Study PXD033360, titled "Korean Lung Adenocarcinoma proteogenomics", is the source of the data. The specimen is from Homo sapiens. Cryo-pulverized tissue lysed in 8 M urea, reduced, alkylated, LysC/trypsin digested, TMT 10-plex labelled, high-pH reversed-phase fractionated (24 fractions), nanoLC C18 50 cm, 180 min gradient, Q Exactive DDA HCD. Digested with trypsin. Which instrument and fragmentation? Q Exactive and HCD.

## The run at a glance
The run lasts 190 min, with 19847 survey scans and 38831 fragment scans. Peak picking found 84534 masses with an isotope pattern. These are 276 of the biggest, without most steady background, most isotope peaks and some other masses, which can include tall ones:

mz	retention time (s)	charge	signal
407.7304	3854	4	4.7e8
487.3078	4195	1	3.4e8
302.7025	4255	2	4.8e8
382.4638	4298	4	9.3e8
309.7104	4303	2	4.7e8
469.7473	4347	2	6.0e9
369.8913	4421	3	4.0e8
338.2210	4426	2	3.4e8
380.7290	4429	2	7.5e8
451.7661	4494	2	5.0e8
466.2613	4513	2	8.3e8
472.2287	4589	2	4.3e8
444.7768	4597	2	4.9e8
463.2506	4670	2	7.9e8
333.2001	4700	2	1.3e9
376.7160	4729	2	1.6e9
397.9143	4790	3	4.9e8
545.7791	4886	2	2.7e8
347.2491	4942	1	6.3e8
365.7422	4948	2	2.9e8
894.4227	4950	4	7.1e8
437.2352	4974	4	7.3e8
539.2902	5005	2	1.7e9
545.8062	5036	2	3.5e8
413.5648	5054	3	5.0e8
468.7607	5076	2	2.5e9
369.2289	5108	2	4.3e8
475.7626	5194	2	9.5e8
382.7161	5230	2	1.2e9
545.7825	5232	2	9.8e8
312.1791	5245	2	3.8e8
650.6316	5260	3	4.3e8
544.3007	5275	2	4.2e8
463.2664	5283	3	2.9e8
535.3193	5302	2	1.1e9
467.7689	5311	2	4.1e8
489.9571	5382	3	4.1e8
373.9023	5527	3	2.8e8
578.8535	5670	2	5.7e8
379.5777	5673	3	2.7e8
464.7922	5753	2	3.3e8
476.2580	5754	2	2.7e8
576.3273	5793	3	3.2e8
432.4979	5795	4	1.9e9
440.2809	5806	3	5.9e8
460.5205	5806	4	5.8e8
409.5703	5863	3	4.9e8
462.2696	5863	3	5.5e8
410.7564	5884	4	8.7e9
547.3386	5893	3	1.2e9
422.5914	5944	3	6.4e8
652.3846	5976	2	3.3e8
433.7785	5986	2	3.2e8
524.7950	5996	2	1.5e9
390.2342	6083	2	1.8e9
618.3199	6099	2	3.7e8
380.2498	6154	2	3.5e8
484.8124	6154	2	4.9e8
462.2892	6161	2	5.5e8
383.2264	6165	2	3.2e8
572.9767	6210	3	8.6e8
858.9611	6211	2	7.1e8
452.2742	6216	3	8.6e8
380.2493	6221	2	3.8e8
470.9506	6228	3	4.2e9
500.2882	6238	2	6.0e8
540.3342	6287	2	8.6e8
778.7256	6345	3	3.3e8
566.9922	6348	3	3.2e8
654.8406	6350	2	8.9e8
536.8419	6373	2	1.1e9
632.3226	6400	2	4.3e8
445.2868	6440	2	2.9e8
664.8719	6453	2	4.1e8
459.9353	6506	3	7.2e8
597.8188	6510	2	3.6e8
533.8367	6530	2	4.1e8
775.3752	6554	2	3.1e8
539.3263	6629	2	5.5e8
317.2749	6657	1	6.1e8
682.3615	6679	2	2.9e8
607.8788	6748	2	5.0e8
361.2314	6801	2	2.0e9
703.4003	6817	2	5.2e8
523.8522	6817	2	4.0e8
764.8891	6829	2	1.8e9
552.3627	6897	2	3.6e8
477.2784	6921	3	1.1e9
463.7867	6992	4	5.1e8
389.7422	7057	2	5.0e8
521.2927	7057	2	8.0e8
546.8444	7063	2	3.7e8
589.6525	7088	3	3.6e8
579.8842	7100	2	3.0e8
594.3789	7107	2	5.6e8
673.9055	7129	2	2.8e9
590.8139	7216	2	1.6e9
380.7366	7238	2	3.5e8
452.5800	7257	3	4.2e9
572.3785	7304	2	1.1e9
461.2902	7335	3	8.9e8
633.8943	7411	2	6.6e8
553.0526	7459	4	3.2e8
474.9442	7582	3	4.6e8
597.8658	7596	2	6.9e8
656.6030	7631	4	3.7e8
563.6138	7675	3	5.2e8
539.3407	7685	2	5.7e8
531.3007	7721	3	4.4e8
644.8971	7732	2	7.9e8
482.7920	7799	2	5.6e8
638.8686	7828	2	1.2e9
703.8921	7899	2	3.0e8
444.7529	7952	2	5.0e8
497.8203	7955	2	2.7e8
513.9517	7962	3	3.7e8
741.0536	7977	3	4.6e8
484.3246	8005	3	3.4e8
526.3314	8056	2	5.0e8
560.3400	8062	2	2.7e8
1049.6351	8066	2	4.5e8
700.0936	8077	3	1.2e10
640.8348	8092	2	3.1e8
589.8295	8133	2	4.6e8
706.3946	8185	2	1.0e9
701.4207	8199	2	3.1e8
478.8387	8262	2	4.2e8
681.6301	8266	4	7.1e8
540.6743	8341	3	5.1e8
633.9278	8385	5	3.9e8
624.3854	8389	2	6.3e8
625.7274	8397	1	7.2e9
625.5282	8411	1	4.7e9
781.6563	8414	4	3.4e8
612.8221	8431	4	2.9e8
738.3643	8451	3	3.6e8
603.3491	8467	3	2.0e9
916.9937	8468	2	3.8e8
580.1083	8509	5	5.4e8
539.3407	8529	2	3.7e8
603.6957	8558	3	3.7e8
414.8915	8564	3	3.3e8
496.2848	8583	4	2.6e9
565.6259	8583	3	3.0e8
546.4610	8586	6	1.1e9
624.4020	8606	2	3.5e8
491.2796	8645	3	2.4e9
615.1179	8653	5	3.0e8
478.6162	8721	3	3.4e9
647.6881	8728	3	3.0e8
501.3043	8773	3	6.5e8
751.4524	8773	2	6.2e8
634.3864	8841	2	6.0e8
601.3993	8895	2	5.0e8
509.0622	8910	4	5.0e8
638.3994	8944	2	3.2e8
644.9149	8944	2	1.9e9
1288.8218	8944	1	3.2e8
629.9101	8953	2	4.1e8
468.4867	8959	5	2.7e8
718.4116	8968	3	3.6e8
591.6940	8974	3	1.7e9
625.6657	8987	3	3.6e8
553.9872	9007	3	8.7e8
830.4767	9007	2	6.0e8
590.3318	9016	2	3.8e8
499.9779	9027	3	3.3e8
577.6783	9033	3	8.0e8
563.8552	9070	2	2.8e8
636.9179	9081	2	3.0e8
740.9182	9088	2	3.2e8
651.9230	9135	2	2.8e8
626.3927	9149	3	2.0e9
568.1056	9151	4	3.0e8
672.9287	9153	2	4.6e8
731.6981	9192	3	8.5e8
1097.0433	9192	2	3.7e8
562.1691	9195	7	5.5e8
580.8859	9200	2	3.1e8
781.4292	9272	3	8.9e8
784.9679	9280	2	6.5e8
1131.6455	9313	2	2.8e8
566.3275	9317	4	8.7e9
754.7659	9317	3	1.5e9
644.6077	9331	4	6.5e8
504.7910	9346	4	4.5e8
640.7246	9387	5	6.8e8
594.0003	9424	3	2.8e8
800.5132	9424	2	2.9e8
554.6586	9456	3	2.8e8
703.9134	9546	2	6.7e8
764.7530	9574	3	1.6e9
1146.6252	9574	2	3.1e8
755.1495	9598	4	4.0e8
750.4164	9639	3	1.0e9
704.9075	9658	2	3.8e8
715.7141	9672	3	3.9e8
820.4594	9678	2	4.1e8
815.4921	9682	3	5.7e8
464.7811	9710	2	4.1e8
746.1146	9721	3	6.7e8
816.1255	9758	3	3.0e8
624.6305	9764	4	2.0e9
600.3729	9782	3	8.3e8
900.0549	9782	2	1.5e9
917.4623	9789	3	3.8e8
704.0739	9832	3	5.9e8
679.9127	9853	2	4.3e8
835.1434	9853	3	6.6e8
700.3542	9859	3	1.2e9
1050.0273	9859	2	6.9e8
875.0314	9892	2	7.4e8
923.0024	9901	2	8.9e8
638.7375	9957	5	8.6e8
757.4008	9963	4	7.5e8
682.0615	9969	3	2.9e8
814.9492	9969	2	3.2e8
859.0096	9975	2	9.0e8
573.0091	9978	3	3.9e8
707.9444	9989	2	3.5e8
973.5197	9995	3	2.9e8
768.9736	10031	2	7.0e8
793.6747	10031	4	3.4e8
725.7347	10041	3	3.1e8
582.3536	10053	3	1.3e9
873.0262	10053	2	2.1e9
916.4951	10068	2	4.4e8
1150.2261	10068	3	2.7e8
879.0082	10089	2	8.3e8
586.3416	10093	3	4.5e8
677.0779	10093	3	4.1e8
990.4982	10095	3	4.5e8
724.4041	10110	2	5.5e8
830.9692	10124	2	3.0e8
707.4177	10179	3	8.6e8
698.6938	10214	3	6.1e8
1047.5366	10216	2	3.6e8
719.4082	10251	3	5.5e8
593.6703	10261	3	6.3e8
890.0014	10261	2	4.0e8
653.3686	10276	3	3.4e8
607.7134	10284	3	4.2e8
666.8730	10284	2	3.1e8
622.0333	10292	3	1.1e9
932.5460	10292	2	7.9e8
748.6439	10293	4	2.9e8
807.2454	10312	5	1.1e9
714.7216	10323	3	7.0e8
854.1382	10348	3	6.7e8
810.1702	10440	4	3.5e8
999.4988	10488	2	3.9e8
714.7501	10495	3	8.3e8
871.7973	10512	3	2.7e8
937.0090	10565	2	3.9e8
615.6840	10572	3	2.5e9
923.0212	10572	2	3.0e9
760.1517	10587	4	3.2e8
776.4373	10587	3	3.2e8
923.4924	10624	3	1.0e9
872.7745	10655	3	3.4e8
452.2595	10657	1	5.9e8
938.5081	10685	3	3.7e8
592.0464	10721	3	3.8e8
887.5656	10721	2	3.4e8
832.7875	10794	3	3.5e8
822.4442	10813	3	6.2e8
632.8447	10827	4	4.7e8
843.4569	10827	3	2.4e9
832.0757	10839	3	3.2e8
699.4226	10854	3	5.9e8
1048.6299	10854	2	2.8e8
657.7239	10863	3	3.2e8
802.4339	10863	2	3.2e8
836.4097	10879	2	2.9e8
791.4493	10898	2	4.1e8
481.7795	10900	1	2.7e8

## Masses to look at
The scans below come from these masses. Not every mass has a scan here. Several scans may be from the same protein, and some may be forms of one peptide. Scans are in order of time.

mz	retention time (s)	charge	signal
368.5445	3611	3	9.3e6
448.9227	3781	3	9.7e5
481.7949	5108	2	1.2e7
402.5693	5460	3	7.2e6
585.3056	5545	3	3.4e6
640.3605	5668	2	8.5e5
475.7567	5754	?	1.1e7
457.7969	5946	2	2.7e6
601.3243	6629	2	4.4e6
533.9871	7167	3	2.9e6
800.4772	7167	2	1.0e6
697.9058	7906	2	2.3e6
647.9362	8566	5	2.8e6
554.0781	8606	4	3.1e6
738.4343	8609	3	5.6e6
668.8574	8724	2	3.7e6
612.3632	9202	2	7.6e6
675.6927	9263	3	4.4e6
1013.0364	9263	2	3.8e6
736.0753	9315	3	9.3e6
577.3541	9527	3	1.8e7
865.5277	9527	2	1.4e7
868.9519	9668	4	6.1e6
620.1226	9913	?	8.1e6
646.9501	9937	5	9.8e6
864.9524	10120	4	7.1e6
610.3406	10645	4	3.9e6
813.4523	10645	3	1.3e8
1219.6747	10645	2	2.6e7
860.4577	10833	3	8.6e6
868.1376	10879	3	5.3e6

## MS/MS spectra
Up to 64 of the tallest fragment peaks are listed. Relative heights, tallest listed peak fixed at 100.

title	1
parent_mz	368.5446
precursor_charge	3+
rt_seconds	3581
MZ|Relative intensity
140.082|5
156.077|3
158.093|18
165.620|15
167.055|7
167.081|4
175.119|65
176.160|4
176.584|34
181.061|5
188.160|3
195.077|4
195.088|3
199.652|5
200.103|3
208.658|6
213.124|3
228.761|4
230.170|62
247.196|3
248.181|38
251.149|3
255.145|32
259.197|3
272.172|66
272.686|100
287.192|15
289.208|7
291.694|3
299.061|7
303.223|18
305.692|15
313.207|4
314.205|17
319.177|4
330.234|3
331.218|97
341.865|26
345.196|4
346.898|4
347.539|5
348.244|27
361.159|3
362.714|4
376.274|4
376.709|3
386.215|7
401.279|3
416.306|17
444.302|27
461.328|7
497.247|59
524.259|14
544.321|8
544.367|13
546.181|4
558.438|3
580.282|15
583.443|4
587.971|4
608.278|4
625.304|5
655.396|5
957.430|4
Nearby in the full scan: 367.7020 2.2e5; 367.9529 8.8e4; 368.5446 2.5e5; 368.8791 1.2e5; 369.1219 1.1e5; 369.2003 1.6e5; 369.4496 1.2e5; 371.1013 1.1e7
Proposed peptide: not identified

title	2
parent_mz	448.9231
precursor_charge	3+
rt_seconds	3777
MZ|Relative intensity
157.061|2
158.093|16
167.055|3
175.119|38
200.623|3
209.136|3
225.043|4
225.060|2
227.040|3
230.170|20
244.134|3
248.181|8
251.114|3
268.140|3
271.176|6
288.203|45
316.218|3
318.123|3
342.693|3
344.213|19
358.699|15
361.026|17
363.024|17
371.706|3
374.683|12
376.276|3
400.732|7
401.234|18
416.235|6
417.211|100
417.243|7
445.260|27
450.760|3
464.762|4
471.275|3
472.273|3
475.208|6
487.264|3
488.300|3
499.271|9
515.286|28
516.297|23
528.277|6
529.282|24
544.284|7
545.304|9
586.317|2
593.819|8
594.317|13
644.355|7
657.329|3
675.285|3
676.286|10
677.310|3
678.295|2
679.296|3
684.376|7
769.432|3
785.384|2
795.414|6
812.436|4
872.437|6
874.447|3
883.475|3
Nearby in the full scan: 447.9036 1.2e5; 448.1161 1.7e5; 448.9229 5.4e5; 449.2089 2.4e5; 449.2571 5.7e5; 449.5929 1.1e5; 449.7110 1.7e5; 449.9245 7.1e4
Proposed peptide: (tmt)-NTAQRQEIR
Posterior probability: 99%
Competing matches: n/a
From: Annexin A4 (ANXA4, P09525)
Assigned peaks: y2+ (288.203), y1+ (175.119), b2+ (445.260), b7++ (529.282), b3+ (516.297), intact tag (230.170), b1+ (344.213), y1-NH3+ (158.093), b3-NH3+ (499.271), y4+ (545.304), b5++ (400.732), y5-NH3+ (684.376), b4+ (644.355), y3+ (417.243), y4-NH3+ (528.277), y2-NH3+ (271.176), b6++ (464.762), y6-NH3+ (812.436), a1+ (316.218), y7-NH3+ (883.475), y5-NH3++ (342.693), a3+ (488.300)

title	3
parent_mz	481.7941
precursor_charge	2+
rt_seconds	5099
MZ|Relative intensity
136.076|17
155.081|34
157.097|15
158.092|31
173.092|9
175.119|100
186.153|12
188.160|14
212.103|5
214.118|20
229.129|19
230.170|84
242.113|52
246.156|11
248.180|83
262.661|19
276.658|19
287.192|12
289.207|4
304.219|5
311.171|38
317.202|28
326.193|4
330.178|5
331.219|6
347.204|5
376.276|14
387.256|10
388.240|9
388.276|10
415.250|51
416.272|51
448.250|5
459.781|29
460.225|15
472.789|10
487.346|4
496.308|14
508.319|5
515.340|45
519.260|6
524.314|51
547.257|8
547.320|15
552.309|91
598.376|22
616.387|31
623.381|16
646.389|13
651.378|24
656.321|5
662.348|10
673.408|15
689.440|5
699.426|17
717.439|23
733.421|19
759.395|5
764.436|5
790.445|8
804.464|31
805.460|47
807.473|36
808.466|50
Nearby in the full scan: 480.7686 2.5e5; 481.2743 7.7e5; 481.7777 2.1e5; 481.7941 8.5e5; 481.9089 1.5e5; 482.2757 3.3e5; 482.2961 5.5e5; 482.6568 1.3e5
Proposed peptide: (tmt)-SVVTTAR
Posterior probability: 99%
Competing matches: n/a
From: SWI/SNF-related matrix-associated actin-dependent regulator of chromatin subfamily E member 1 (SMARCE1, Q969G3)
Assigned peaks: y1+ (175.119), intact tag (230.170), b2+ (416.272), b3+ (515.340), b4+ (616.387), y1-NH3+ (158.092), b1+ (317.202), b5+ (717.439), b4-H2O+ (598.376), y2-NH3+ (229.129), b5-H2O+ (699.426), y5+ (547.320), y6+ (646.389), y2+ (246.156), precursor-H2O++ (472.789), a2+ (388.276), y3-NH3+ (330.178), y4+ (448.250), a5+ (689.440), y3+ (347.204), a3+ (487.346), a1+ (289.207)

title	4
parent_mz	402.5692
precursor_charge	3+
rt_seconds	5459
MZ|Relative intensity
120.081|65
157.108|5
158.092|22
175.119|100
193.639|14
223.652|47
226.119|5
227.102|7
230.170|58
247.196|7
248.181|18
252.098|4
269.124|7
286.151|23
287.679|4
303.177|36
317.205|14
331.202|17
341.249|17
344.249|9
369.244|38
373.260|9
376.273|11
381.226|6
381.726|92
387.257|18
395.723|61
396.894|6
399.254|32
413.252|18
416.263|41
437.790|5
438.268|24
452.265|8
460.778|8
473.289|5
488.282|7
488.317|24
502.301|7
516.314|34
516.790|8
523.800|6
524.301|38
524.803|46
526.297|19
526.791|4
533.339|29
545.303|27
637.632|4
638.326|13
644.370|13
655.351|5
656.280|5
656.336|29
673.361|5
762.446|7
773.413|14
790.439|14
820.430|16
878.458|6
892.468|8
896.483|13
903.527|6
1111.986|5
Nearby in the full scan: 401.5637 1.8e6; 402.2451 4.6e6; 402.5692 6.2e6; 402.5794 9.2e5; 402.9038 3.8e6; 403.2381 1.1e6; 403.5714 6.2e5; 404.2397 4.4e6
Proposed peptide: (tmt)-RFQELQR
Posterior probability: 99%
Competing matches: n/a
From: Phosphoribosylformylglycinamidine synthase (PFAS, O15067)
Assigned peaks: y1+ (175.119), imm(F) (120.081), b4++ (395.723), intact tag (230.170), y3+ (416.263), y2+ (303.177), b2-NH3+ (516.314), y5-NH3+ (656.336), b2+ (533.339), y4+ (545.303), y2-NH3+ (286.151), y1-NH3+ (158.092), b3++ (331.202), y6+ (820.430), b4-NH3+ (773.413), b1++ (193.639), b4+ (790.439), b3-NH3+ (644.370), b5++ (452.265), a4+ (762.446), precursor-NH3+++ (396.894), b5+ (903.527), y1-H2O+ (157.108), y5-H2O+ (655.351), y5+ (673.361)

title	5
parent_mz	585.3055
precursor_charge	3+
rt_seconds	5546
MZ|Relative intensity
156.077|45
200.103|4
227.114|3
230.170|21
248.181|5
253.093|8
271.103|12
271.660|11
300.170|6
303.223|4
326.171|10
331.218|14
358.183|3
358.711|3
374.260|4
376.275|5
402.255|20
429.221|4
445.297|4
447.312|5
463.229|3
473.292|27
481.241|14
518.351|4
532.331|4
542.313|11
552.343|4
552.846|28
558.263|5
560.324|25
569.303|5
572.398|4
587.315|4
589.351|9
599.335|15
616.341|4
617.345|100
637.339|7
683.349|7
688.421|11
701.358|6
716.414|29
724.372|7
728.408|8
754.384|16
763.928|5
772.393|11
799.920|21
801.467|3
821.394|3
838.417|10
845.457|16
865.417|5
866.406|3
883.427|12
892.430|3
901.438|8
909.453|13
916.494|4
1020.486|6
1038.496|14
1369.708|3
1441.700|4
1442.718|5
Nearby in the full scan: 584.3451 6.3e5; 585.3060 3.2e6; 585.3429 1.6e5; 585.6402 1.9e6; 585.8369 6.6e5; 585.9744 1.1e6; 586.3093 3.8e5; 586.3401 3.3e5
Proposed peptide: (tmt)-TAASGVEANSRPLDH
Posterior probability: 99%
Competing matches: n/a
From: PDZ and LIM domain protein 1 (PDLIM1, O00151)
Assigned peaks: b5+ (617.345), y1+ (156.077), b6+ (716.414), b3+ (473.292), b4+ (560.324), b14++ (799.920), intact tag (230.170), b2+ (402.255), b7+ (845.457), b5-H2O+ (599.335), y9+ (1038.496), y4+ (481.241), b1+ (331.218), y8+ (909.453), y2+ (271.103), b4-H2O+ (542.313), a6+ (688.421), y7+ (838.417), internal PLD (326.171), a5+ (589.351), y2-H2O+ (253.093), y6+ (724.372), y5+ (637.339), y9-H2O+ (1020.486), a2+ (374.260), b8+ (916.494), a1+ (303.223), a3+ (445.297), internal ANSR (429.221), a4+ (532.331), y7-NH3+ (821.394), y4-H2O+ (463.229), internal NSR (358.183), y8-NH3+ (892.430)

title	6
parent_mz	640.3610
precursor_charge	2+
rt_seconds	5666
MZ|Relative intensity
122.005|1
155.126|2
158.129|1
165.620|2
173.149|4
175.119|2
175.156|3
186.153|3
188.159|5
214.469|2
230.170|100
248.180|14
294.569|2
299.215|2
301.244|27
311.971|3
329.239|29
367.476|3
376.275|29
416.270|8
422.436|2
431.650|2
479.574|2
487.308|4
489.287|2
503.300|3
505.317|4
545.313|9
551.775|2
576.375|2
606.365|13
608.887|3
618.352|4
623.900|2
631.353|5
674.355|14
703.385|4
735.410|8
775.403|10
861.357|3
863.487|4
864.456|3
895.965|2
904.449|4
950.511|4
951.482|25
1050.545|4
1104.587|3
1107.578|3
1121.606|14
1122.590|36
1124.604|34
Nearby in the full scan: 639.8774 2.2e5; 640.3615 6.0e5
Proposed peptide: (tmt)-VSEETEK(tmt)
Posterior probability: 99%
Competing matches: n/a
From: Unconventional myosin-IXb (MYO9B, Q13459)
Assigned peaks: intact tag (230.170), y1+ (376.275), b1+ (329.239), a1+ (301.244), y6+ (951.482), b4+ (674.355), y3+ (606.365), b5+ (775.403), b3+ (545.313), b2+ (416.270), y4+ (735.410), precursor-H2O++ (631.353), y2+ (505.317), y2-H2O+ (487.308), b6+ (904.449), y5+ (864.456)

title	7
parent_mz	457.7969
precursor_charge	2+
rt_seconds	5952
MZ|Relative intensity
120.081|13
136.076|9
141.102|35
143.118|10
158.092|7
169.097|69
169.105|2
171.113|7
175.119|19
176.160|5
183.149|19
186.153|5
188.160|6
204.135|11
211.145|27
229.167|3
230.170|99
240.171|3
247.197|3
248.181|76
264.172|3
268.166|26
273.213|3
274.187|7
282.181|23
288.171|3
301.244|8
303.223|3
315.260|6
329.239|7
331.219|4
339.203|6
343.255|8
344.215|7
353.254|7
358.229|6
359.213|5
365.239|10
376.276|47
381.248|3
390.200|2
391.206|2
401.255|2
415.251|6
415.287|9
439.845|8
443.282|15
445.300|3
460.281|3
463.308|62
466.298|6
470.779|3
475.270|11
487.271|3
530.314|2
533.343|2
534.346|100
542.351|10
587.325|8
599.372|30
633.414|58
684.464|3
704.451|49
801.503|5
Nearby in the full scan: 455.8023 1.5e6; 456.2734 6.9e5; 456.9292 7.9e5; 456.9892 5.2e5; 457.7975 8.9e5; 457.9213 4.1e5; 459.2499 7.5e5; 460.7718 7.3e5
Proposed peptide: LPAVASK(tmt)
Posterior probability: 99%
Competing matches: n/a
From: Phosphoribosylformylglycinamidine synthase (PFAS, O15067)
Assigned peaks: y3+ (534.346), intact tag (230.170), y2+ (463.308), y4+ (633.414), y5+ (704.451), y1+ (376.276), b2+ (211.145), internal PAV (268.166), b3+ (282.181), a2+ (183.149), a4+ (353.254), y5-NH3++ (344.215), internal PAVA (339.203), y6+ (801.503), y2-H2O+ (445.300), b3-H2O+ (264.172), b4+ (381.248), y6++ (401.255)

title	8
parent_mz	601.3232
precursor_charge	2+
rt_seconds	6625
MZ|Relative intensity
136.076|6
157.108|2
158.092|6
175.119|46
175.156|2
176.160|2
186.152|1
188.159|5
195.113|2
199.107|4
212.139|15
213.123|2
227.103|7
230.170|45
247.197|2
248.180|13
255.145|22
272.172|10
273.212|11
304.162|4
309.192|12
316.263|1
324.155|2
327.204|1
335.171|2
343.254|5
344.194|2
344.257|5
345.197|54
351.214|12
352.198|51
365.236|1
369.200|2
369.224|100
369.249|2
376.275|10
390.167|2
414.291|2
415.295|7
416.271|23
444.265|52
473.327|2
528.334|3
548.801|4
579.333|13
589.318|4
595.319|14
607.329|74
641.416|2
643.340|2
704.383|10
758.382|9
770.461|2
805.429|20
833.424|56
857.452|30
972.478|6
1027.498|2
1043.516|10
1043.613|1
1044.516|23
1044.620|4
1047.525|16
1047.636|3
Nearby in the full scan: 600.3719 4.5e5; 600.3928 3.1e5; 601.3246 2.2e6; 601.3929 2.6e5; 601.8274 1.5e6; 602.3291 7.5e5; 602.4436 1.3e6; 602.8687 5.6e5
Proposed peptide: (tmt)-DVYPEPPR
Posterior probability: 99%
Competing matches: n/a
From: NADH dehydrogenase [ubiquinone] 1 beta subcomplex subunit 10 (NDUFB10, O96000)
Assigned peaks: y3+ (369.224), b3+ (607.329), b5+ (833.424), b1+ (345.197), b2+ (444.265), y3-NH3+ (352.198), y1+ (175.119), intact tag (230.170), y7+ (857.452), a2+ (416.271), y2-NH3+ (255.145), a5+ (805.429), y5+ (595.319), a3+ (579.333), y3-H2O+ (351.214), y2+ (272.172), b4+ (704.383), y6+ (758.382), internal PE (227.103), y1-NH3+ (158.092), imm(Y) (136.076), internal PE-CO (199.107), b3-H2O+ (589.318), internal PEP (324.155), internal PP (195.113), y1-H2O+ (157.108), internal YPE (390.167)

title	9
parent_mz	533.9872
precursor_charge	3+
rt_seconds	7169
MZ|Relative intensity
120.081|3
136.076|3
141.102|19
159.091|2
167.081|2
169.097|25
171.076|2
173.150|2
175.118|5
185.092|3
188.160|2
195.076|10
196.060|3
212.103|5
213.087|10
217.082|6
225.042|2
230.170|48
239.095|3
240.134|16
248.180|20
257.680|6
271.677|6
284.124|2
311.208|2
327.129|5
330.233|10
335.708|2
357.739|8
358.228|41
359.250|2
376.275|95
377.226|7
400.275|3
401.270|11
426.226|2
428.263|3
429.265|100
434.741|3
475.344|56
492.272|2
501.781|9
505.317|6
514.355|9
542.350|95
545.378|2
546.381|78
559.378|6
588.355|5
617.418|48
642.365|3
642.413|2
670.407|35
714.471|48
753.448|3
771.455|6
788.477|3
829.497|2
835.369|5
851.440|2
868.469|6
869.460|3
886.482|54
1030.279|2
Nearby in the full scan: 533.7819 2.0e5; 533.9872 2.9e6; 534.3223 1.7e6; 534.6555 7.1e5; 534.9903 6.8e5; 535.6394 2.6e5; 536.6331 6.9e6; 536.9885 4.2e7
Proposed peptide: (tmt)-QALQTDPAAVK(tmt)
Posterior probability: 99%
Competing matches: n/a
From: Unconventional myosin-IXb (MYO9B, Q13459)
Assigned peaks: b2+ (429.265), b3+ (542.350), y1+ (376.275), y3+ (546.381), y2+ (475.344), b6+ (886.482), intact tag (230.170), y5+ (714.471), y4+ (617.418), b1+ (358.228), b4+ (670.407), internal PA (169.097), internal PA-CO (141.102), internal PAA (240.134), a2+ (401.270), a1+ (330.233), internal DP (213.087), a3+ (514.355), y5++ (357.739), internal TD (217.082), b6-H2O+ (868.469), b5+ (771.455), internal DP-CO (185.092), b5-H2O+ (753.448), b6-NH3+ (869.460), a4+ (642.413), internal DPA (284.124), y1-NH3+ (359.250), y6+ (829.497)

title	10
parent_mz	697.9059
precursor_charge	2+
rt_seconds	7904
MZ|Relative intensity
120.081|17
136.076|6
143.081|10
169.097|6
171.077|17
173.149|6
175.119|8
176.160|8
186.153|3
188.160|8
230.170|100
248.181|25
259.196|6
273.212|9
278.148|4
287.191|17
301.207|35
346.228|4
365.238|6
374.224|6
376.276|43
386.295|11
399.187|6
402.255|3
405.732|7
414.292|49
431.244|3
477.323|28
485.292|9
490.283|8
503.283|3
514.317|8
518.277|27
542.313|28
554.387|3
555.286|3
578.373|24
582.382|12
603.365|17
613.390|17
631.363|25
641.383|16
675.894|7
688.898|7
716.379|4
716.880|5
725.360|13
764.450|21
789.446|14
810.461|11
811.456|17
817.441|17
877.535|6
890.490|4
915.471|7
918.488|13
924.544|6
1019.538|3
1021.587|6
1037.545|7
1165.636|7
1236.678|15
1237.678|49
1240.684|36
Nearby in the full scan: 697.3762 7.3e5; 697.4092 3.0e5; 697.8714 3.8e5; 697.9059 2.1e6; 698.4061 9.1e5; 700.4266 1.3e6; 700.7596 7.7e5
Proposed peptide: (tmt)-GSGSLWTTK(tmt)
Posterior probability: 99%
Competing matches: n/a
From: Equilibrative nucleoside transporter 3 (SLC29A3, Q9BZD2)
Assigned peaks: intact tag (230.170), y1+ (376.276), y2+ (477.323), b4+ (518.277), b5+ (631.363), y3+ (578.373), y4+ (764.450), b1+ (287.191), b6+ (817.441), a5+ (603.365), a6+ (789.446), b7+ (918.488), a4+ (490.283), precursor-H2O++ (688.898), a1+ (259.196), y7+ (1021.587), b2+ (374.224), y5+ (877.535), a7+ (890.490), a2+ (346.228), b8+ (1019.538), b3+ (431.244)

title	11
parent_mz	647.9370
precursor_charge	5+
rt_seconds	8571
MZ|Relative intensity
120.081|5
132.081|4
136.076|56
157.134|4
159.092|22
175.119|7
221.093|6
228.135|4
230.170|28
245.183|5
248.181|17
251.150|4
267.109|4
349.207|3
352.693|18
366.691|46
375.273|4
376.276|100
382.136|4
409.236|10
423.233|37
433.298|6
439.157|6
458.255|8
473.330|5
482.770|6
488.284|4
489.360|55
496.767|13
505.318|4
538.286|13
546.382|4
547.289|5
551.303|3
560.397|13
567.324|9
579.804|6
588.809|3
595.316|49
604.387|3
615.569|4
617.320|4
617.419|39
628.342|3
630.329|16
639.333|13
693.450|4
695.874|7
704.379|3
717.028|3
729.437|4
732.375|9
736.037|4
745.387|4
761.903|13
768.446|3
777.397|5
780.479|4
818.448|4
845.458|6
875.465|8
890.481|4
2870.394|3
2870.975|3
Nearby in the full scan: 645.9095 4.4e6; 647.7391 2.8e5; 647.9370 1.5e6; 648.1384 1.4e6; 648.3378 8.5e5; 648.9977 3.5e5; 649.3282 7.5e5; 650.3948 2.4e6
Proposed peptide: (tmt)-NNHHLFTTTINLNSM(ox)NDGWYGALK(tmt)
Posterior probability: 90%
Competing matches: n/a
From: Tight junction protein 1 (TJP1, Q07157)
Assigned peaks: y1+ (376.276), imm(Y) (136.076), y2+ (489.360), b3+ (595.316), b4++ (366.691), y4+ (617.419), b5++ (423.233), intact tag (230.170), imm(W) (159.092), b6++ (496.767), y3+ (560.397), b7-H2O++ (538.286), b9-H2O++ (639.333), b11++ (761.903), a3+ (567.324), b4+ (732.375), b2+ (458.255), b13++ (875.465), b10-H2O++ (695.874), b5+ (845.458), internal YG (221.093), b7++ (547.289), y2++ (245.183), imm(F) (120.081), b12++ (818.448), y5+ (780.479), internal IN (228.135), internal HL (251.150), b8-H2O++ (588.809), a4+ (704.379)

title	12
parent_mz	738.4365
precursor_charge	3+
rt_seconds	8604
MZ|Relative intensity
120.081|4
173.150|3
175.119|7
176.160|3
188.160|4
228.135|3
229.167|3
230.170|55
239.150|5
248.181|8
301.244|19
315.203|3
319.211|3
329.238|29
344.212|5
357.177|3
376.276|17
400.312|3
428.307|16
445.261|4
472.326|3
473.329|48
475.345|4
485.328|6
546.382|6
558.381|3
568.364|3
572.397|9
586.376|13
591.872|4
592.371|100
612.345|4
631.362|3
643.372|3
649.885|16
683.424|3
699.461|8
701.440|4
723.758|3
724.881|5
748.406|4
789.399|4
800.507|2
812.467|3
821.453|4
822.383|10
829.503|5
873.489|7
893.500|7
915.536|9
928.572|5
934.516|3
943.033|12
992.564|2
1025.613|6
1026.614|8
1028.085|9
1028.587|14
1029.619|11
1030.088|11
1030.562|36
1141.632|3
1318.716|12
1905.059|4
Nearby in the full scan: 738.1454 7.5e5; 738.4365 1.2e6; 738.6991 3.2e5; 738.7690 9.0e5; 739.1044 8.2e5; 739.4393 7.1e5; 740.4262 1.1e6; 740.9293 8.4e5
Proposed peptide: (tmt)-VVGTITDDVRVQEVPK(tmt)
Posterior probability: 99%
Competing matches: n/a
From: Large ribosomal subunit protein eL18 (RPL18, Q07020)
Assigned peaks: y8++ (592.371), intact tag (230.170), y2+ (473.329), b8+ (1030.562), b1+ (329.238), a1+ (301.244), y1+ (376.276), b2+ (428.307), y9++ (649.885), b4+ (586.376), y15++ (943.033), b7+ (915.536), y3+ (572.397), b5+ (699.461), y14++ (893.500), b3+ (485.328), y6+ (928.572), y5+ (829.503), y4+ (701.440), b13++ (821.453), b10++ (643.372), a4+ (558.381), a2+ (400.312), y15-NH3++ (934.516), internal VQE (357.177), internal VQ (228.135), y4-H2O+ (683.424), y5-NH3+ (812.467), b4-H2O+ (568.364), b6+ (800.507)

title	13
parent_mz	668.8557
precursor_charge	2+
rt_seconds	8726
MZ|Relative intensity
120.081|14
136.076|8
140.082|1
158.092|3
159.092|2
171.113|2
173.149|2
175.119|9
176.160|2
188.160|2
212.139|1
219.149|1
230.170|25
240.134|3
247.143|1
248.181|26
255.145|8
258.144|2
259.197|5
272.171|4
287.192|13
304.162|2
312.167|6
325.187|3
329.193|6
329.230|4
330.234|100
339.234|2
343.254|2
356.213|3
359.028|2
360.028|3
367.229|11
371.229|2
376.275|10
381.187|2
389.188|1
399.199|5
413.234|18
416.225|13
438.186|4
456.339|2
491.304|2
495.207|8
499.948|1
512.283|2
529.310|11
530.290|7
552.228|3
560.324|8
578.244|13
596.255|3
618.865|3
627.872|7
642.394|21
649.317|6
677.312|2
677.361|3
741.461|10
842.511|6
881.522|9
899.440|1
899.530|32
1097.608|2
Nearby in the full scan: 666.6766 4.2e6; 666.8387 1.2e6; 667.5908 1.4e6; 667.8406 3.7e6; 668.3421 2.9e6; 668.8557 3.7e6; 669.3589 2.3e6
Proposed peptide: (tmt)-GC(triox)GTVLLSGPR
Posterior probability: 90%
Competing matches: n/a
From: Large ribosomal subunit protein eL18 (RPL18, Q07020)
Assigned peaks: y9+ (899.530), intact tag (230.170), y6+ (642.394), b4-H2O+ (578.244), y4+ (416.225), b1+ (287.192), y5+ (529.310), y7+ (741.461), y9-H2O+ (881.522), y1+ (175.119), y2-NH3+ (255.145), b3+ (495.207), y3-NH3+ (312.167), y3+ (329.193), y8+ (842.511), y4-NH3+ (399.199), a1+ (259.197), y2+ (272.171), b2+ (438.186), b4+ (596.255), internal GTV-H2O (240.134), y1-NH3+ (158.092), internal GTVL (371.229), b5-H2O+ (677.312), y5-NH3+ (512.283), internal GTV (258.144)

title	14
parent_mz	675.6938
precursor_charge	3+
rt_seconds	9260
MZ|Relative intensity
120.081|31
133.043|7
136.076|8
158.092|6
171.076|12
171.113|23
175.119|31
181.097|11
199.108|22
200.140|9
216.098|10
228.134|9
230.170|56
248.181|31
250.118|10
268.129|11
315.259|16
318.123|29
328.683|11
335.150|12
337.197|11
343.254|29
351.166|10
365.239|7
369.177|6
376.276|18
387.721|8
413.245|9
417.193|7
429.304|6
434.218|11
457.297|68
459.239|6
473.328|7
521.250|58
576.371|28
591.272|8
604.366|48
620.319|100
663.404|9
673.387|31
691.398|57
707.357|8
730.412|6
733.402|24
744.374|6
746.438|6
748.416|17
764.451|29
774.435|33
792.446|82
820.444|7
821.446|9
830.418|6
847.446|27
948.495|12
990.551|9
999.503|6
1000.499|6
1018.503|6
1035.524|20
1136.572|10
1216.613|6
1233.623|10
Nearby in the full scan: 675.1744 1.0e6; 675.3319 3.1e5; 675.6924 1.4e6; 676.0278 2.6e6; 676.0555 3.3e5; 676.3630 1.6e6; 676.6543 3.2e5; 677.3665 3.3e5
Proposed peptide: (tmt)-LNFSTPTSTNIVSVC(cam)R
Posterior probability: 99%
Competing matches: n/a
From: Phosphoribosylformylglycinamidine synthase (PFAS, O15067)
Assigned peaks: y5+ (620.319), b5+ (792.446), b2+ (457.297), y4+ (521.250), b4+ (691.398), intact tag (230.170), b3+ (604.366), b5-H2O+ (774.435), y1+ (175.119), imm(F) (120.081), b4-H2O+ (673.387), b1+ (343.254), a5+ (764.451), y2-NH3+ (318.123), a3+ (576.371), y7+ (847.446), y6+ (733.402), internal TP-CO (171.113), internal TP (199.108), y9+ (1035.524), a1+ (315.259), y8+ (948.495), y2+ (335.150), internal TP-H2O (181.097), y3+ (434.218), y11+ (1233.623), internal TN (216.098), y10+ (1136.572), a4+ (663.404), internal NI-CO (200.140), b7+ (990.551), internal NI (228.134), imm(C(cam)) (133.043), y3-NH3+ (417.193), a2+ (429.304), y9-NH3+ (1018.503), y1-NH3+ (158.092), y7-NH3+ (830.418)

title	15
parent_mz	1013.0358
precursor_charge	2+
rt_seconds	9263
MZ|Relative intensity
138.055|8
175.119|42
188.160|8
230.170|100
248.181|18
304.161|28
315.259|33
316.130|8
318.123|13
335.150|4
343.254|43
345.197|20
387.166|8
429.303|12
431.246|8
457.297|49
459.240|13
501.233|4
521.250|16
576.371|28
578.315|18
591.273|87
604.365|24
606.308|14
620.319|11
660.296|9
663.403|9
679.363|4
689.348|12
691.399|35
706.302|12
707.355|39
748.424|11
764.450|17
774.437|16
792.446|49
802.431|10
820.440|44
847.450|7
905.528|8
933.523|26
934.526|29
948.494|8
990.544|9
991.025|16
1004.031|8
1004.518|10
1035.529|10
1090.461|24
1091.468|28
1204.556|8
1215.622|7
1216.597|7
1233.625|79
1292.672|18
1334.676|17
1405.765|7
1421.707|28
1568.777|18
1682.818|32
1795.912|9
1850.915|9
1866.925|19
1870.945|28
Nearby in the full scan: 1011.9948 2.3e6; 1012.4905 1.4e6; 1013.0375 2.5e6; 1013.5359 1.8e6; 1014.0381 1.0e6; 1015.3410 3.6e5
The same neutral mass as scan 14, at another charge and at about the same time. Shared peaks include scan 14's y1+, y2+, y4+, y5+, y7+, y8+, y9+ and y11+.
Proposed peptide: (tmt)-LNFSTPTSTNIVSVC(cam)R
Posterior probability: 99%
Competing matches: n/a
From: Phosphoribosylformylglycinamidine synthase (PFAS, O15067)
Assigned peaks: intact tag (230.170), y11+ (1233.625), b2+ (457.297), b5+ (792.446), b1+ (343.254), y1+ (175.119), b4+ (691.399), a1+ (315.259), y15+ (1682.818), y13+ (1421.707), a3+ (576.371), b3+ (604.365), y14+ (1568.777), b10+ (1292.672), y12+ (1334.676), a5+ (764.450), y4+ (521.250), b5-H2O+ (774.437), y2-NH3+ (318.123), a2+ (429.303), y5+ (620.319), y9+ (1035.529), precursor-NH3++ (1004.518), b7+ (990.544), a4+ (663.403), precursor-H2O++ (1004.031), y8+ (948.494), y11-NH3+ (1216.597), y7+ (847.450), y11-H2O+ (1215.622), b11+ (1405.765), y2+ (335.150), internal PTSTN (501.233)

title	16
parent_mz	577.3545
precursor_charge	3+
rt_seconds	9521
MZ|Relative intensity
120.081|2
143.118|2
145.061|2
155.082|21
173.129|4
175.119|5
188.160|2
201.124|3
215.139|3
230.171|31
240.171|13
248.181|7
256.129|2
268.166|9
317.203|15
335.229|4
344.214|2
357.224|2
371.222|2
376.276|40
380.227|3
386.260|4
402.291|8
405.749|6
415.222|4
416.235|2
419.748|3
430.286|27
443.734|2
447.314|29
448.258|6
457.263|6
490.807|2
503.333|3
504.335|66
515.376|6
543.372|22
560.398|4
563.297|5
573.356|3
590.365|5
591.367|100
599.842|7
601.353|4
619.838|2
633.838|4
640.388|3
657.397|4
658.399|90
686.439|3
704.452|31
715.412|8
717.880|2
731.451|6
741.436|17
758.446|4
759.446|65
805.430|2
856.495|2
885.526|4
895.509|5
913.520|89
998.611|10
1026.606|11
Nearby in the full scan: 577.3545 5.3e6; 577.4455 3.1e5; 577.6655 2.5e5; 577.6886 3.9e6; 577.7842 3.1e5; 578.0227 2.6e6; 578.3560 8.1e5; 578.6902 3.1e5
Proposed peptide: (tmt)-SIIDTPGILSGAK(tmt)
Posterior probability: 99%
Competing matches: n/a
From: EH domain-containing protein 2 (EHD2, Q9NZN4)
Assigned peaks: y4+ (591.367), b4+ (658.399), b7+ (913.520), y3+ (504.335), b5+ (759.446), y1+ (376.276), y5+ (704.452), intact tag (230.171), y2+ (447.314), b2+ (430.286), b3+ (543.372), internal PG (155.082), b5-H2O+ (741.436), b1+ (317.203), b8+ (1026.606), a8+ (998.611), internal PGI (268.166), a2+ (402.291), a5+ (731.451), a3+ (515.376), b7-H2O+ (895.509), a7+ (885.526), internal LS-CO (173.129), internal LS (201.124), y4-H2O+ (573.356), b4-H2O+ (640.388), y5-H2O+ (686.439), internal SG (145.061), b6+ (856.495), y5-NH3++ (344.214), internal TPG (256.129)

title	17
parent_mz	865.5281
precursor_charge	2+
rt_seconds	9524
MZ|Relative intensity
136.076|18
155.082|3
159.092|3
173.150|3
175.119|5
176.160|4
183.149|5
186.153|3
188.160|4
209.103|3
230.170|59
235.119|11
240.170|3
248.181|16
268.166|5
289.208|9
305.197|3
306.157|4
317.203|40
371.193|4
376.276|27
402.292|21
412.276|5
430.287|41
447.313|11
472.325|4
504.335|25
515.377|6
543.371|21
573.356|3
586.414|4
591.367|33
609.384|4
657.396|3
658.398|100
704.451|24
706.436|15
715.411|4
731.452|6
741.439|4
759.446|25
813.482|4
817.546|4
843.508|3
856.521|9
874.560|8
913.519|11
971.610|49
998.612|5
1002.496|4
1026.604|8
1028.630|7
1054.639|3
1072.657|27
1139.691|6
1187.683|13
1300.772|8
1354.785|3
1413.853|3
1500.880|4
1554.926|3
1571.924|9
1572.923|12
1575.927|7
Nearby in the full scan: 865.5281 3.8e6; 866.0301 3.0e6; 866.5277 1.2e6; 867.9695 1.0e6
The same neutral mass as scan 16, at another charge and at about the same time. Shared peaks include that scan's b5+, b7+, b8+, y1+, y2+, y3+, y4+ and y5+.
Proposed peptide: (tmt)-SIIDTPGILSGAK(tmt)
Posterior probability: 99%
Competing matches: n/a
From: EH domain-containing protein 2 (EHD2, Q9NZN4)
Assigned peaks: b4+ (658.398), intact tag (230.170), y8+ (971.610), b2+ (430.287), b1+ (317.203), y4+ (591.367), y1+ (376.276), y9+ (1072.657), b5+ (759.446), y3+ (504.335), y5+ (704.451), b3+ (543.371), a2+ (402.292), y10+ (1187.683), y2+ (447.313), b7+ (913.519), a1+ (289.208), precursor-H2O++ (856.521), b8+ (1026.604), y11+ (1300.772), y7+ (874.560), a5+ (731.452), a3+ (515.377), b9+ (1139.691), b2-H2O+ (412.276), a8+ (998.612), internal PGI (268.166), b5-H2O+ (741.439), y9-H2O+ (1054.639), internal PG (155.082), y12+ (1413.853), b12+ (1354.785), y4-H2O+ (573.356)

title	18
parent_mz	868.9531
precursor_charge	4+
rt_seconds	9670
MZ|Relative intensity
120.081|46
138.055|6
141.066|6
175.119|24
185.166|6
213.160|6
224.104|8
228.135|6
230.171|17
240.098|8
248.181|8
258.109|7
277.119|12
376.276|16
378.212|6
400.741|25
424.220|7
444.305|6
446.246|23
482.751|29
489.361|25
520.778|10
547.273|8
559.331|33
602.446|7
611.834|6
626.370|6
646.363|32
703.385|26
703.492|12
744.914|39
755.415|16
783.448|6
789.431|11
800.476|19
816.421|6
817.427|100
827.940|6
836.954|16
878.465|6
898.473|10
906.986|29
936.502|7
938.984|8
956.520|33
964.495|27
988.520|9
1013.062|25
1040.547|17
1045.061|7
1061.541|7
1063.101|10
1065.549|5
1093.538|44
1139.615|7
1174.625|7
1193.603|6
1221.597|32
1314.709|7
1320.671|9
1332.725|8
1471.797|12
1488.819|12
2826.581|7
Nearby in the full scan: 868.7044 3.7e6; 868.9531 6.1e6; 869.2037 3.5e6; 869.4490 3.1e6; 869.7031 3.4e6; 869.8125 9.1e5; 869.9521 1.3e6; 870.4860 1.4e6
Proposed peptide: (tmt)-SELSGNFEQVIVGM(ox)M(ox)TPTVLYDVQELRR
Posterior probability: 90%
Competing matches: n/a
From: Annexin A4 (ANXA4, P09525)
Assigned peaks: b6+ (817.427), imm(F) (120.081), b8+ (1093.538), y12++ (744.914), b3+ (559.331), b9+ (1221.597), b4+ (646.363), b7+ (964.495), b5+ (703.385), y6++ (400.741), y1+ (175.119), b2+ (446.246), y6+ (800.476), intact tag (230.171), y12+ (1488.819), y12-NH3+ (1471.797), internal FE (277.119), a6+ (789.431), y7-NH3+ (898.473), b10+ (1320.671), internal EQ-H2O (240.098), internal EQ (258.109), a7+ (936.502), y8-NH3+ (1061.541), y9-NH3+ (1174.625), y6-NH3+ (783.448), internal QV (228.135), internal VI (213.160), a9+ (1193.603), y3+ (444.305), internal VI-CO (185.166), a8+ (1065.549)

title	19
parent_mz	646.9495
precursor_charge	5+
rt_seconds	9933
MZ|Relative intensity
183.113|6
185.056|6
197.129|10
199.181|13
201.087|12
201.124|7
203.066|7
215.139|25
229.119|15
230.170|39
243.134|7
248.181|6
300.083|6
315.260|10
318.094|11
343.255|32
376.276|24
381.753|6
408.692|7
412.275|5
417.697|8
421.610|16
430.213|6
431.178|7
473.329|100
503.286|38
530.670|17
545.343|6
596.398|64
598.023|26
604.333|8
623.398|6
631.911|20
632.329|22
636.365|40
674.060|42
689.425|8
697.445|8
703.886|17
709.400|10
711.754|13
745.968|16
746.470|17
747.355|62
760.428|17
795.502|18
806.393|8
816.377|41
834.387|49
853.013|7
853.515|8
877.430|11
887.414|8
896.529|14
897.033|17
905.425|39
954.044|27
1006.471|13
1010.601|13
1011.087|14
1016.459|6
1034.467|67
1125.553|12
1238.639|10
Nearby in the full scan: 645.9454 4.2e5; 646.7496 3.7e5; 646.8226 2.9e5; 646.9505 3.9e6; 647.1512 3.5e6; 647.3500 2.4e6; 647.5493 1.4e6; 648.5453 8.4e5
Proposed peptide: (tmt)-IC(cam)EDSAEILDSDVLDRPLNIM(ox)IPK(tmt)
Posterior probability: 90%
Competing matches: n/a
From: Transportin-1 (TNPO1, Q92973)
Assigned peaks: y2+ (473.329), b7+ (1034.467), b4+ (747.355), b5+ (834.387), b5-H2O+ (816.377), intact tag (230.170), b6+ (905.425), b2+ (503.286), b1+ (343.255), internal EI-CO (215.139), y1+ (376.276), b3+ (632.329), internal LD (229.119), a7+ (1006.471), internal AE (201.087), a6+ (877.430), internal DSD (318.094), a1+ (315.260), a3+ (604.333), b6-H2O+ (887.414), a5+ (806.393), internal LD-CO (201.124), internal LDSD (431.178), internal EI (243.134), internal DS (203.066), internal DS-H2O (185.056), internal DSD-H2O (300.083), b7-H2O+ (1016.459)

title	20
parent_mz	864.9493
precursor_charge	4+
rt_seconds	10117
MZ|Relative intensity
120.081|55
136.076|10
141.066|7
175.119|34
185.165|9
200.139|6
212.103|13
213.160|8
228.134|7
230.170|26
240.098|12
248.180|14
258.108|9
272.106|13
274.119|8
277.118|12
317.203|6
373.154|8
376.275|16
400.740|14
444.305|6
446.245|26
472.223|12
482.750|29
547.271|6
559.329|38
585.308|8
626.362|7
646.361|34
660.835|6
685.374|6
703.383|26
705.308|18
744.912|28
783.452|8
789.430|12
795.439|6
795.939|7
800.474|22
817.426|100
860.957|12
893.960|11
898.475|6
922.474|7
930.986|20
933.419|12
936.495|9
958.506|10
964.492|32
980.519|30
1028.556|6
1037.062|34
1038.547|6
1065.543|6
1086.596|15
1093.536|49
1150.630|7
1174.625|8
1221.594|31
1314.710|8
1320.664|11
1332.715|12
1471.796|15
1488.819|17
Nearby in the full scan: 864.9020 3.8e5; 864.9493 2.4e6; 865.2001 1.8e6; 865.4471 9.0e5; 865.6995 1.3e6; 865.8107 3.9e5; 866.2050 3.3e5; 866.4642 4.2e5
Relative to scan 18, the neutral mass is about 16.02 Da lighter. Shared peaks include scan 18's b9+, b10+, y1+, y3+, y6+, y6++, y12+ and y12++.
Proposed peptide: (tmt)-SELSGNFEQVIVGM(ox)MTPTVLYDVQELRR
Posterior probability: 90%
Competing matches: (tmt)-SELSGNFEQVIVGMM(ox)TPTVLYDVQELRR (5%)
The peaks do not settle the modification site.
From: Annexin A4 (ANXA4, P09525)
Assigned peaks for the first candidate: b6+ (817.426), imm(F) (120.081), b8+ (1093.536), b3+ (559.329), b4+ (646.361), y1+ (175.119), b7+ (964.492), b9+ (1221.594), y12++ (744.912), intact tag (230.170), b2+ (446.245), b5+ (703.383), y6+ (800.474), y12+ (1488.819), y12-NH3+ (1471.796), y6++ (400.740), internal FE (277.118), y14++ (860.957), a6+ (789.430), internal EQ-H2O (240.098), b10+ (1320.664), imm(Y) (136.076), internal EQ (258.108), a7+ (936.495), internal VI-CO (185.165), y6-NH3+ (783.452), internal VI (213.160), y9-NH3+ (1174.625), internal QV (228.134), y13++ iso1 (795.939), y7-NH3+ (898.475), b5-H2O+ (685.374), y3+ (444.305), internal QV-CO (200.139), a8+ (1065.543), b1+ (317.203), y13++ (795.439)

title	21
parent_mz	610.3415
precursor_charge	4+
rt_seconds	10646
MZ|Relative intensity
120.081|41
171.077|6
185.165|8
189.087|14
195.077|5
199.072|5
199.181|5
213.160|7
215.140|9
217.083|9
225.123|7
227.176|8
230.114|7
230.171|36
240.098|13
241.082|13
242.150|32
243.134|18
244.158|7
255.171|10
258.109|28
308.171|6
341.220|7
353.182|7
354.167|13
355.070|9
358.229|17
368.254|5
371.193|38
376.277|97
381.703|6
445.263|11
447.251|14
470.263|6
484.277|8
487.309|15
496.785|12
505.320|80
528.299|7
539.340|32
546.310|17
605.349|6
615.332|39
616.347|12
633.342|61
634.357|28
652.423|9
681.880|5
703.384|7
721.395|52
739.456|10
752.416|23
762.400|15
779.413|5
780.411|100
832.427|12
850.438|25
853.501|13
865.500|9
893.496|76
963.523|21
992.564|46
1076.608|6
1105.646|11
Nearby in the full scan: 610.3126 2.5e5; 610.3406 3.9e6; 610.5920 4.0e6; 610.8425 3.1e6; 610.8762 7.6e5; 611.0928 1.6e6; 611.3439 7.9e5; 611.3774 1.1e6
Proposed peptide: (tmt)-QSTSFLVLQEILESEEK(tmt)
Posterior probability: 99%
Competing matches: n/a
From: PDZ and LIM domain protein 1 (PDLIM1, O00151)
Assigned peaks: b5+ (780.411), y1+ (376.277), y2+ (505.320), b6+ (893.496), b4+ (633.342), y4+ (721.395), b7+ (992.564), imm(F) (120.081), b4-H2O+ (615.332), internal LQE (371.193), intact tag (230.171), internal LQ (242.150), internal QE (258.109), y3+ (634.357), y5+ (850.438), a5+ (752.416), y6+ (963.523), internal EI (243.134), b3+ (546.310), b1+ (358.229), b5-H2O+ (762.400), y2-H2O+ (487.309), internal ST (189.087), internal QE-H2O (240.098), y5-H2O+ (832.427), y3-H2O+ (616.347), b8+ (1105.646), b2+ (445.263), internal EI-CO (215.140), internal ES (217.083), a6+ (865.500), internal LV-CO (185.165), internal LQEI (484.277), internal IL (227.176), internal VLQ (341.220), internal LV (213.160), internal LQE-H2O (353.182), y2-H2O++ (244.158), y4-H2O+ (703.384), internal QE-CO (230.114), b3-H2O+ (528.299), internal EI-H2O (225.123), internal VLQE (470.263), a4+ (605.349), internal ST-H2O (171.077), y7+ (1076.608), internal ES-H2O (199.072), internal IL-CO (199.181)

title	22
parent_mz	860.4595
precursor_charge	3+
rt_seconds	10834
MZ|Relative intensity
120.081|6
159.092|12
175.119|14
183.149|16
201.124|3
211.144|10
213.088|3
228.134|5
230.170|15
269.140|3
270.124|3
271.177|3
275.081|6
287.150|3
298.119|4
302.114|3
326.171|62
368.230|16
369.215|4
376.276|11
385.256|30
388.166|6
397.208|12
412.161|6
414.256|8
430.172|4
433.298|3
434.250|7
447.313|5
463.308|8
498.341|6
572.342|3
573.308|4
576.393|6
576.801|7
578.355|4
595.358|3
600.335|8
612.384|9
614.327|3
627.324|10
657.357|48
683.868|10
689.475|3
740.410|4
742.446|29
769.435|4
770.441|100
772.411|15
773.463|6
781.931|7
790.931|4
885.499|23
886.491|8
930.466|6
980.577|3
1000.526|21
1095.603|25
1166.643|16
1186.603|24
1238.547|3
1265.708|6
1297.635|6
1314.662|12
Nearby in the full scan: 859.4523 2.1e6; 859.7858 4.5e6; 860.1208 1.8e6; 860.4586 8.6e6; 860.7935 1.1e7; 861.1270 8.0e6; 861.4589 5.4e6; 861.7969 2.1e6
Proposed peptide: (tmt)-PSWGLPIDAVQWDIC(cam)NLPLR
Posterior probability: 99%
Competing matches: n/a
From: tRNA (guanine(6)-N(2))-methyltransferase THUMP3 (THUMPD3, Q9BV44)
Assigned peaks: b5+ (770.441), internal PID (326.171), b4+ (657.357), y3+ (385.256), a5+ (742.446), b8+ (1095.603), y9+ (1186.603), y7+ (885.499), y8+ (1000.526), internal LP-CO (183.149), y3-NH3+ (368.230), b9+ (1166.643), y6+ (772.411), intact tag (230.170), y1+ (175.119), imm(W) (159.092), y10+ (1314.662), internal PIDA (397.208), internal LP (211.144), y5+ (612.384), b3+ (600.335), b2+ (414.256), y10-NH3+ (1297.635), b10+ (1265.708), y4+ (498.341), internal C(cam)N (275.081), internal IC(cam)N (388.166), internal VQ (228.134), internal QWD (430.172), internal WD (302.114), b7+ (980.577), a3+ (572.342), y5-NH3+ (595.358), y2-NH3+ (271.177)

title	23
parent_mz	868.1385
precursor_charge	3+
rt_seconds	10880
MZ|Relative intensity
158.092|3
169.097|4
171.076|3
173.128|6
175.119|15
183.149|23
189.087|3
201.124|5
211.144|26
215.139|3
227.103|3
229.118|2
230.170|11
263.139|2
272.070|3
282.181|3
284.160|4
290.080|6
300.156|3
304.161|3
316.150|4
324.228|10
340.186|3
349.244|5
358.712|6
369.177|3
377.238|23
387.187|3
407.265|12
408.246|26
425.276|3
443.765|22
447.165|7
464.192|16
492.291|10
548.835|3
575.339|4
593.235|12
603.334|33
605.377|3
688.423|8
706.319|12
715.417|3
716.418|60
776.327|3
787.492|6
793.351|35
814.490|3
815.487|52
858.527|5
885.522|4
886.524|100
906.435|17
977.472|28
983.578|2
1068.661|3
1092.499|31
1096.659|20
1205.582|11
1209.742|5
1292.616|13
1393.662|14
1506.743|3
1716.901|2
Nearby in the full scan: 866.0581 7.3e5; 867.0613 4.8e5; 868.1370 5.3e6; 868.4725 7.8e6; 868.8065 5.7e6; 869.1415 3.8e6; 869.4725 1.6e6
Proposed peptide: (tmt)-FPEIVAPLLTSIDAISLEC(cam)ER
Posterior probability: 99%
Competing matches: n/a
From: Mevalonate kinase (MVK, Q03426)
Assigned peaks: b6+ (886.524), b4+ (716.418), b5+ (815.487), y6+ (793.351), b3+ (603.334), y9+ (1092.499), y8+ (977.472), internal PL (211.144), b1+ (377.238), internal PL-CO (183.149), b8+ (1096.659), y7+ (906.435), y3+ (464.192), y1+ (175.119), y12+ (1393.662), y11+ (1292.616), y5+ (706.319), y4+ (593.235), y10+ (1205.582), intact tag (230.170), internal PLL (324.228), a4+ (688.423), y3-NH3+ (447.165), internal SI-CO (173.128), a5+ (787.492), internal EC(cam) (290.080), internal SI (201.124), a6+ (858.527), a1+ (349.244), b9+ (1209.742), a3+ (575.339), internal SID (316.150), internal AP (169.097), internal APL (282.181), y13+ (1506.743), internal IDA (300.156), internal TS (189.087), internal SIDA (387.187), y2+ (304.161), internal LT (215.139), internal EC(cam)-H2O (272.070), internal PE (227.103), y6-NH3+ (776.327), internal PLLT (425.276), internal PEI (340.186), a8+ (1068.661), internal TS-H2O (171.076), y1-NH3+ (158.092), b7+ (983.578), internal ID (229.118)

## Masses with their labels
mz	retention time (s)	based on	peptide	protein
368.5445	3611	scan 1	not assigned	-
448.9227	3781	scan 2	(tmt)-NTAQRQEIR	ANXA4
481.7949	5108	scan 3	(tmt)-SVVTTAR	SMARCE1
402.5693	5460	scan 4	(tmt)-RFQELQR	PFAS
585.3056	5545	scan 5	(tmt)-TAASGVEANSRPLDH	PDLIM1
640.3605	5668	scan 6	(tmt)-VSEETEK(tmt)	MYO9B
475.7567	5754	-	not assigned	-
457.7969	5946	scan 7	LPAVASK(tmt)	PFAS
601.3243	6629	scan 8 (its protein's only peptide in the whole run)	(tmt)-DVYPEPPR	NDUFB10 (rests on one peptide)
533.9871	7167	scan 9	(tmt)-QALQTDPAAVK(tmt)	MYO9B
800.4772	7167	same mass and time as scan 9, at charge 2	(tmt)-QALQTDPAAVK(tmt)	MYO9B
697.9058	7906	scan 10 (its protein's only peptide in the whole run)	(tmt)-GSGSLWTTK(tmt)	SLC29A3 (rests on one peptide)
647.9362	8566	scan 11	(tmt)-NNHHLFTTTINLNSM(ox)NDGWYGALK(tmt)	TJP1
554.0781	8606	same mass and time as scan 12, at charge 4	(tmt)-VVGTITDDVRVQEVPK(tmt)	RPL18
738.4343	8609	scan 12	(tmt)-VVGTITDDVRVQEVPK(tmt)	RPL18
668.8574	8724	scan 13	(tmt)-GC(triox)GTVLLSGPR	RPL18
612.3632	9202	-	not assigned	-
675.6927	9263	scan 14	(tmt)-LNFSTPTSTNIVSVC(cam)R	PFAS
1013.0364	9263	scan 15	(tmt)-LNFSTPTSTNIVSVC(cam)R	PFAS
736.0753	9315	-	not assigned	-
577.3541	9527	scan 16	(tmt)-SIIDTPGILSGAK(tmt)	EHD2
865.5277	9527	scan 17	(tmt)-SIIDTPGILSGAK(tmt)	EHD2
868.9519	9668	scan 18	(tmt)-SELSGNFEQVIVGM(ox)M(ox)TPTVLYDVQELRR	ANXA4
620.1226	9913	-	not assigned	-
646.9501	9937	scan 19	(tmt)-IC(cam)EDSAEILDSDVLDRPLNIM(ox)IPK(tmt)	TNPO1
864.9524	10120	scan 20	(tmt)-SELSGNFEQVIVGM(ox)MTPTVLYDVQELRR (site uncertain)	ANXA4
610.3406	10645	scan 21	(tmt)-QSTSFLVLQEILESEEK(tmt)	PDLIM1
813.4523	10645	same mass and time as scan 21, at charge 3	(tmt)-QSTSFLVLQEILESEEK(tmt)	PDLIM1
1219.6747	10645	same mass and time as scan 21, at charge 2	(tmt)-QSTSFLVLQEILESEEK(tmt)	PDLIM1
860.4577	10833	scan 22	(tmt)-PSWGLPIDAVQWDIC(cam)NLPLR	THUMPD3
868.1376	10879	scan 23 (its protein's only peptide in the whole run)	(tmt)-FPEIVAPLLTSIDAISLEC(cam)ER	MVK (rests on one peptide)

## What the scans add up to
- Scans 2, 18 and 20: 2 peptides of Annexin A4 (ANXA4, P09525). These scans cover residues 45-53 and 70-97 of its 319 residues.
- Scans 4, 7, 14 and 15: 3 peptides of Phosphoribosylformylglycinamidine synthase (PFAS, O15067). These scans cover residues 94-109, 206-212 and 671-677 of its 1338 residues.
- Scans 5 and 21: 2 peptides of PDZ and LIM domain protein 1 (PDLIM1, O00151). These scans cover residues 167-181 and 212-228 of its 329 residues.
- Scans 6 and 9: 2 peptides of Unconventional myosin-IXb (MYO9B, Q13459). These scans cover residues 1230-1236 and 1748-1758 of its 2157 residues.
- Scans 12 and 13: 2 peptides of Large ribosomal subunit protein eL18 (RPL18, Q07020). These scans cover residues 82-97 and 133-143 of its 188 residues.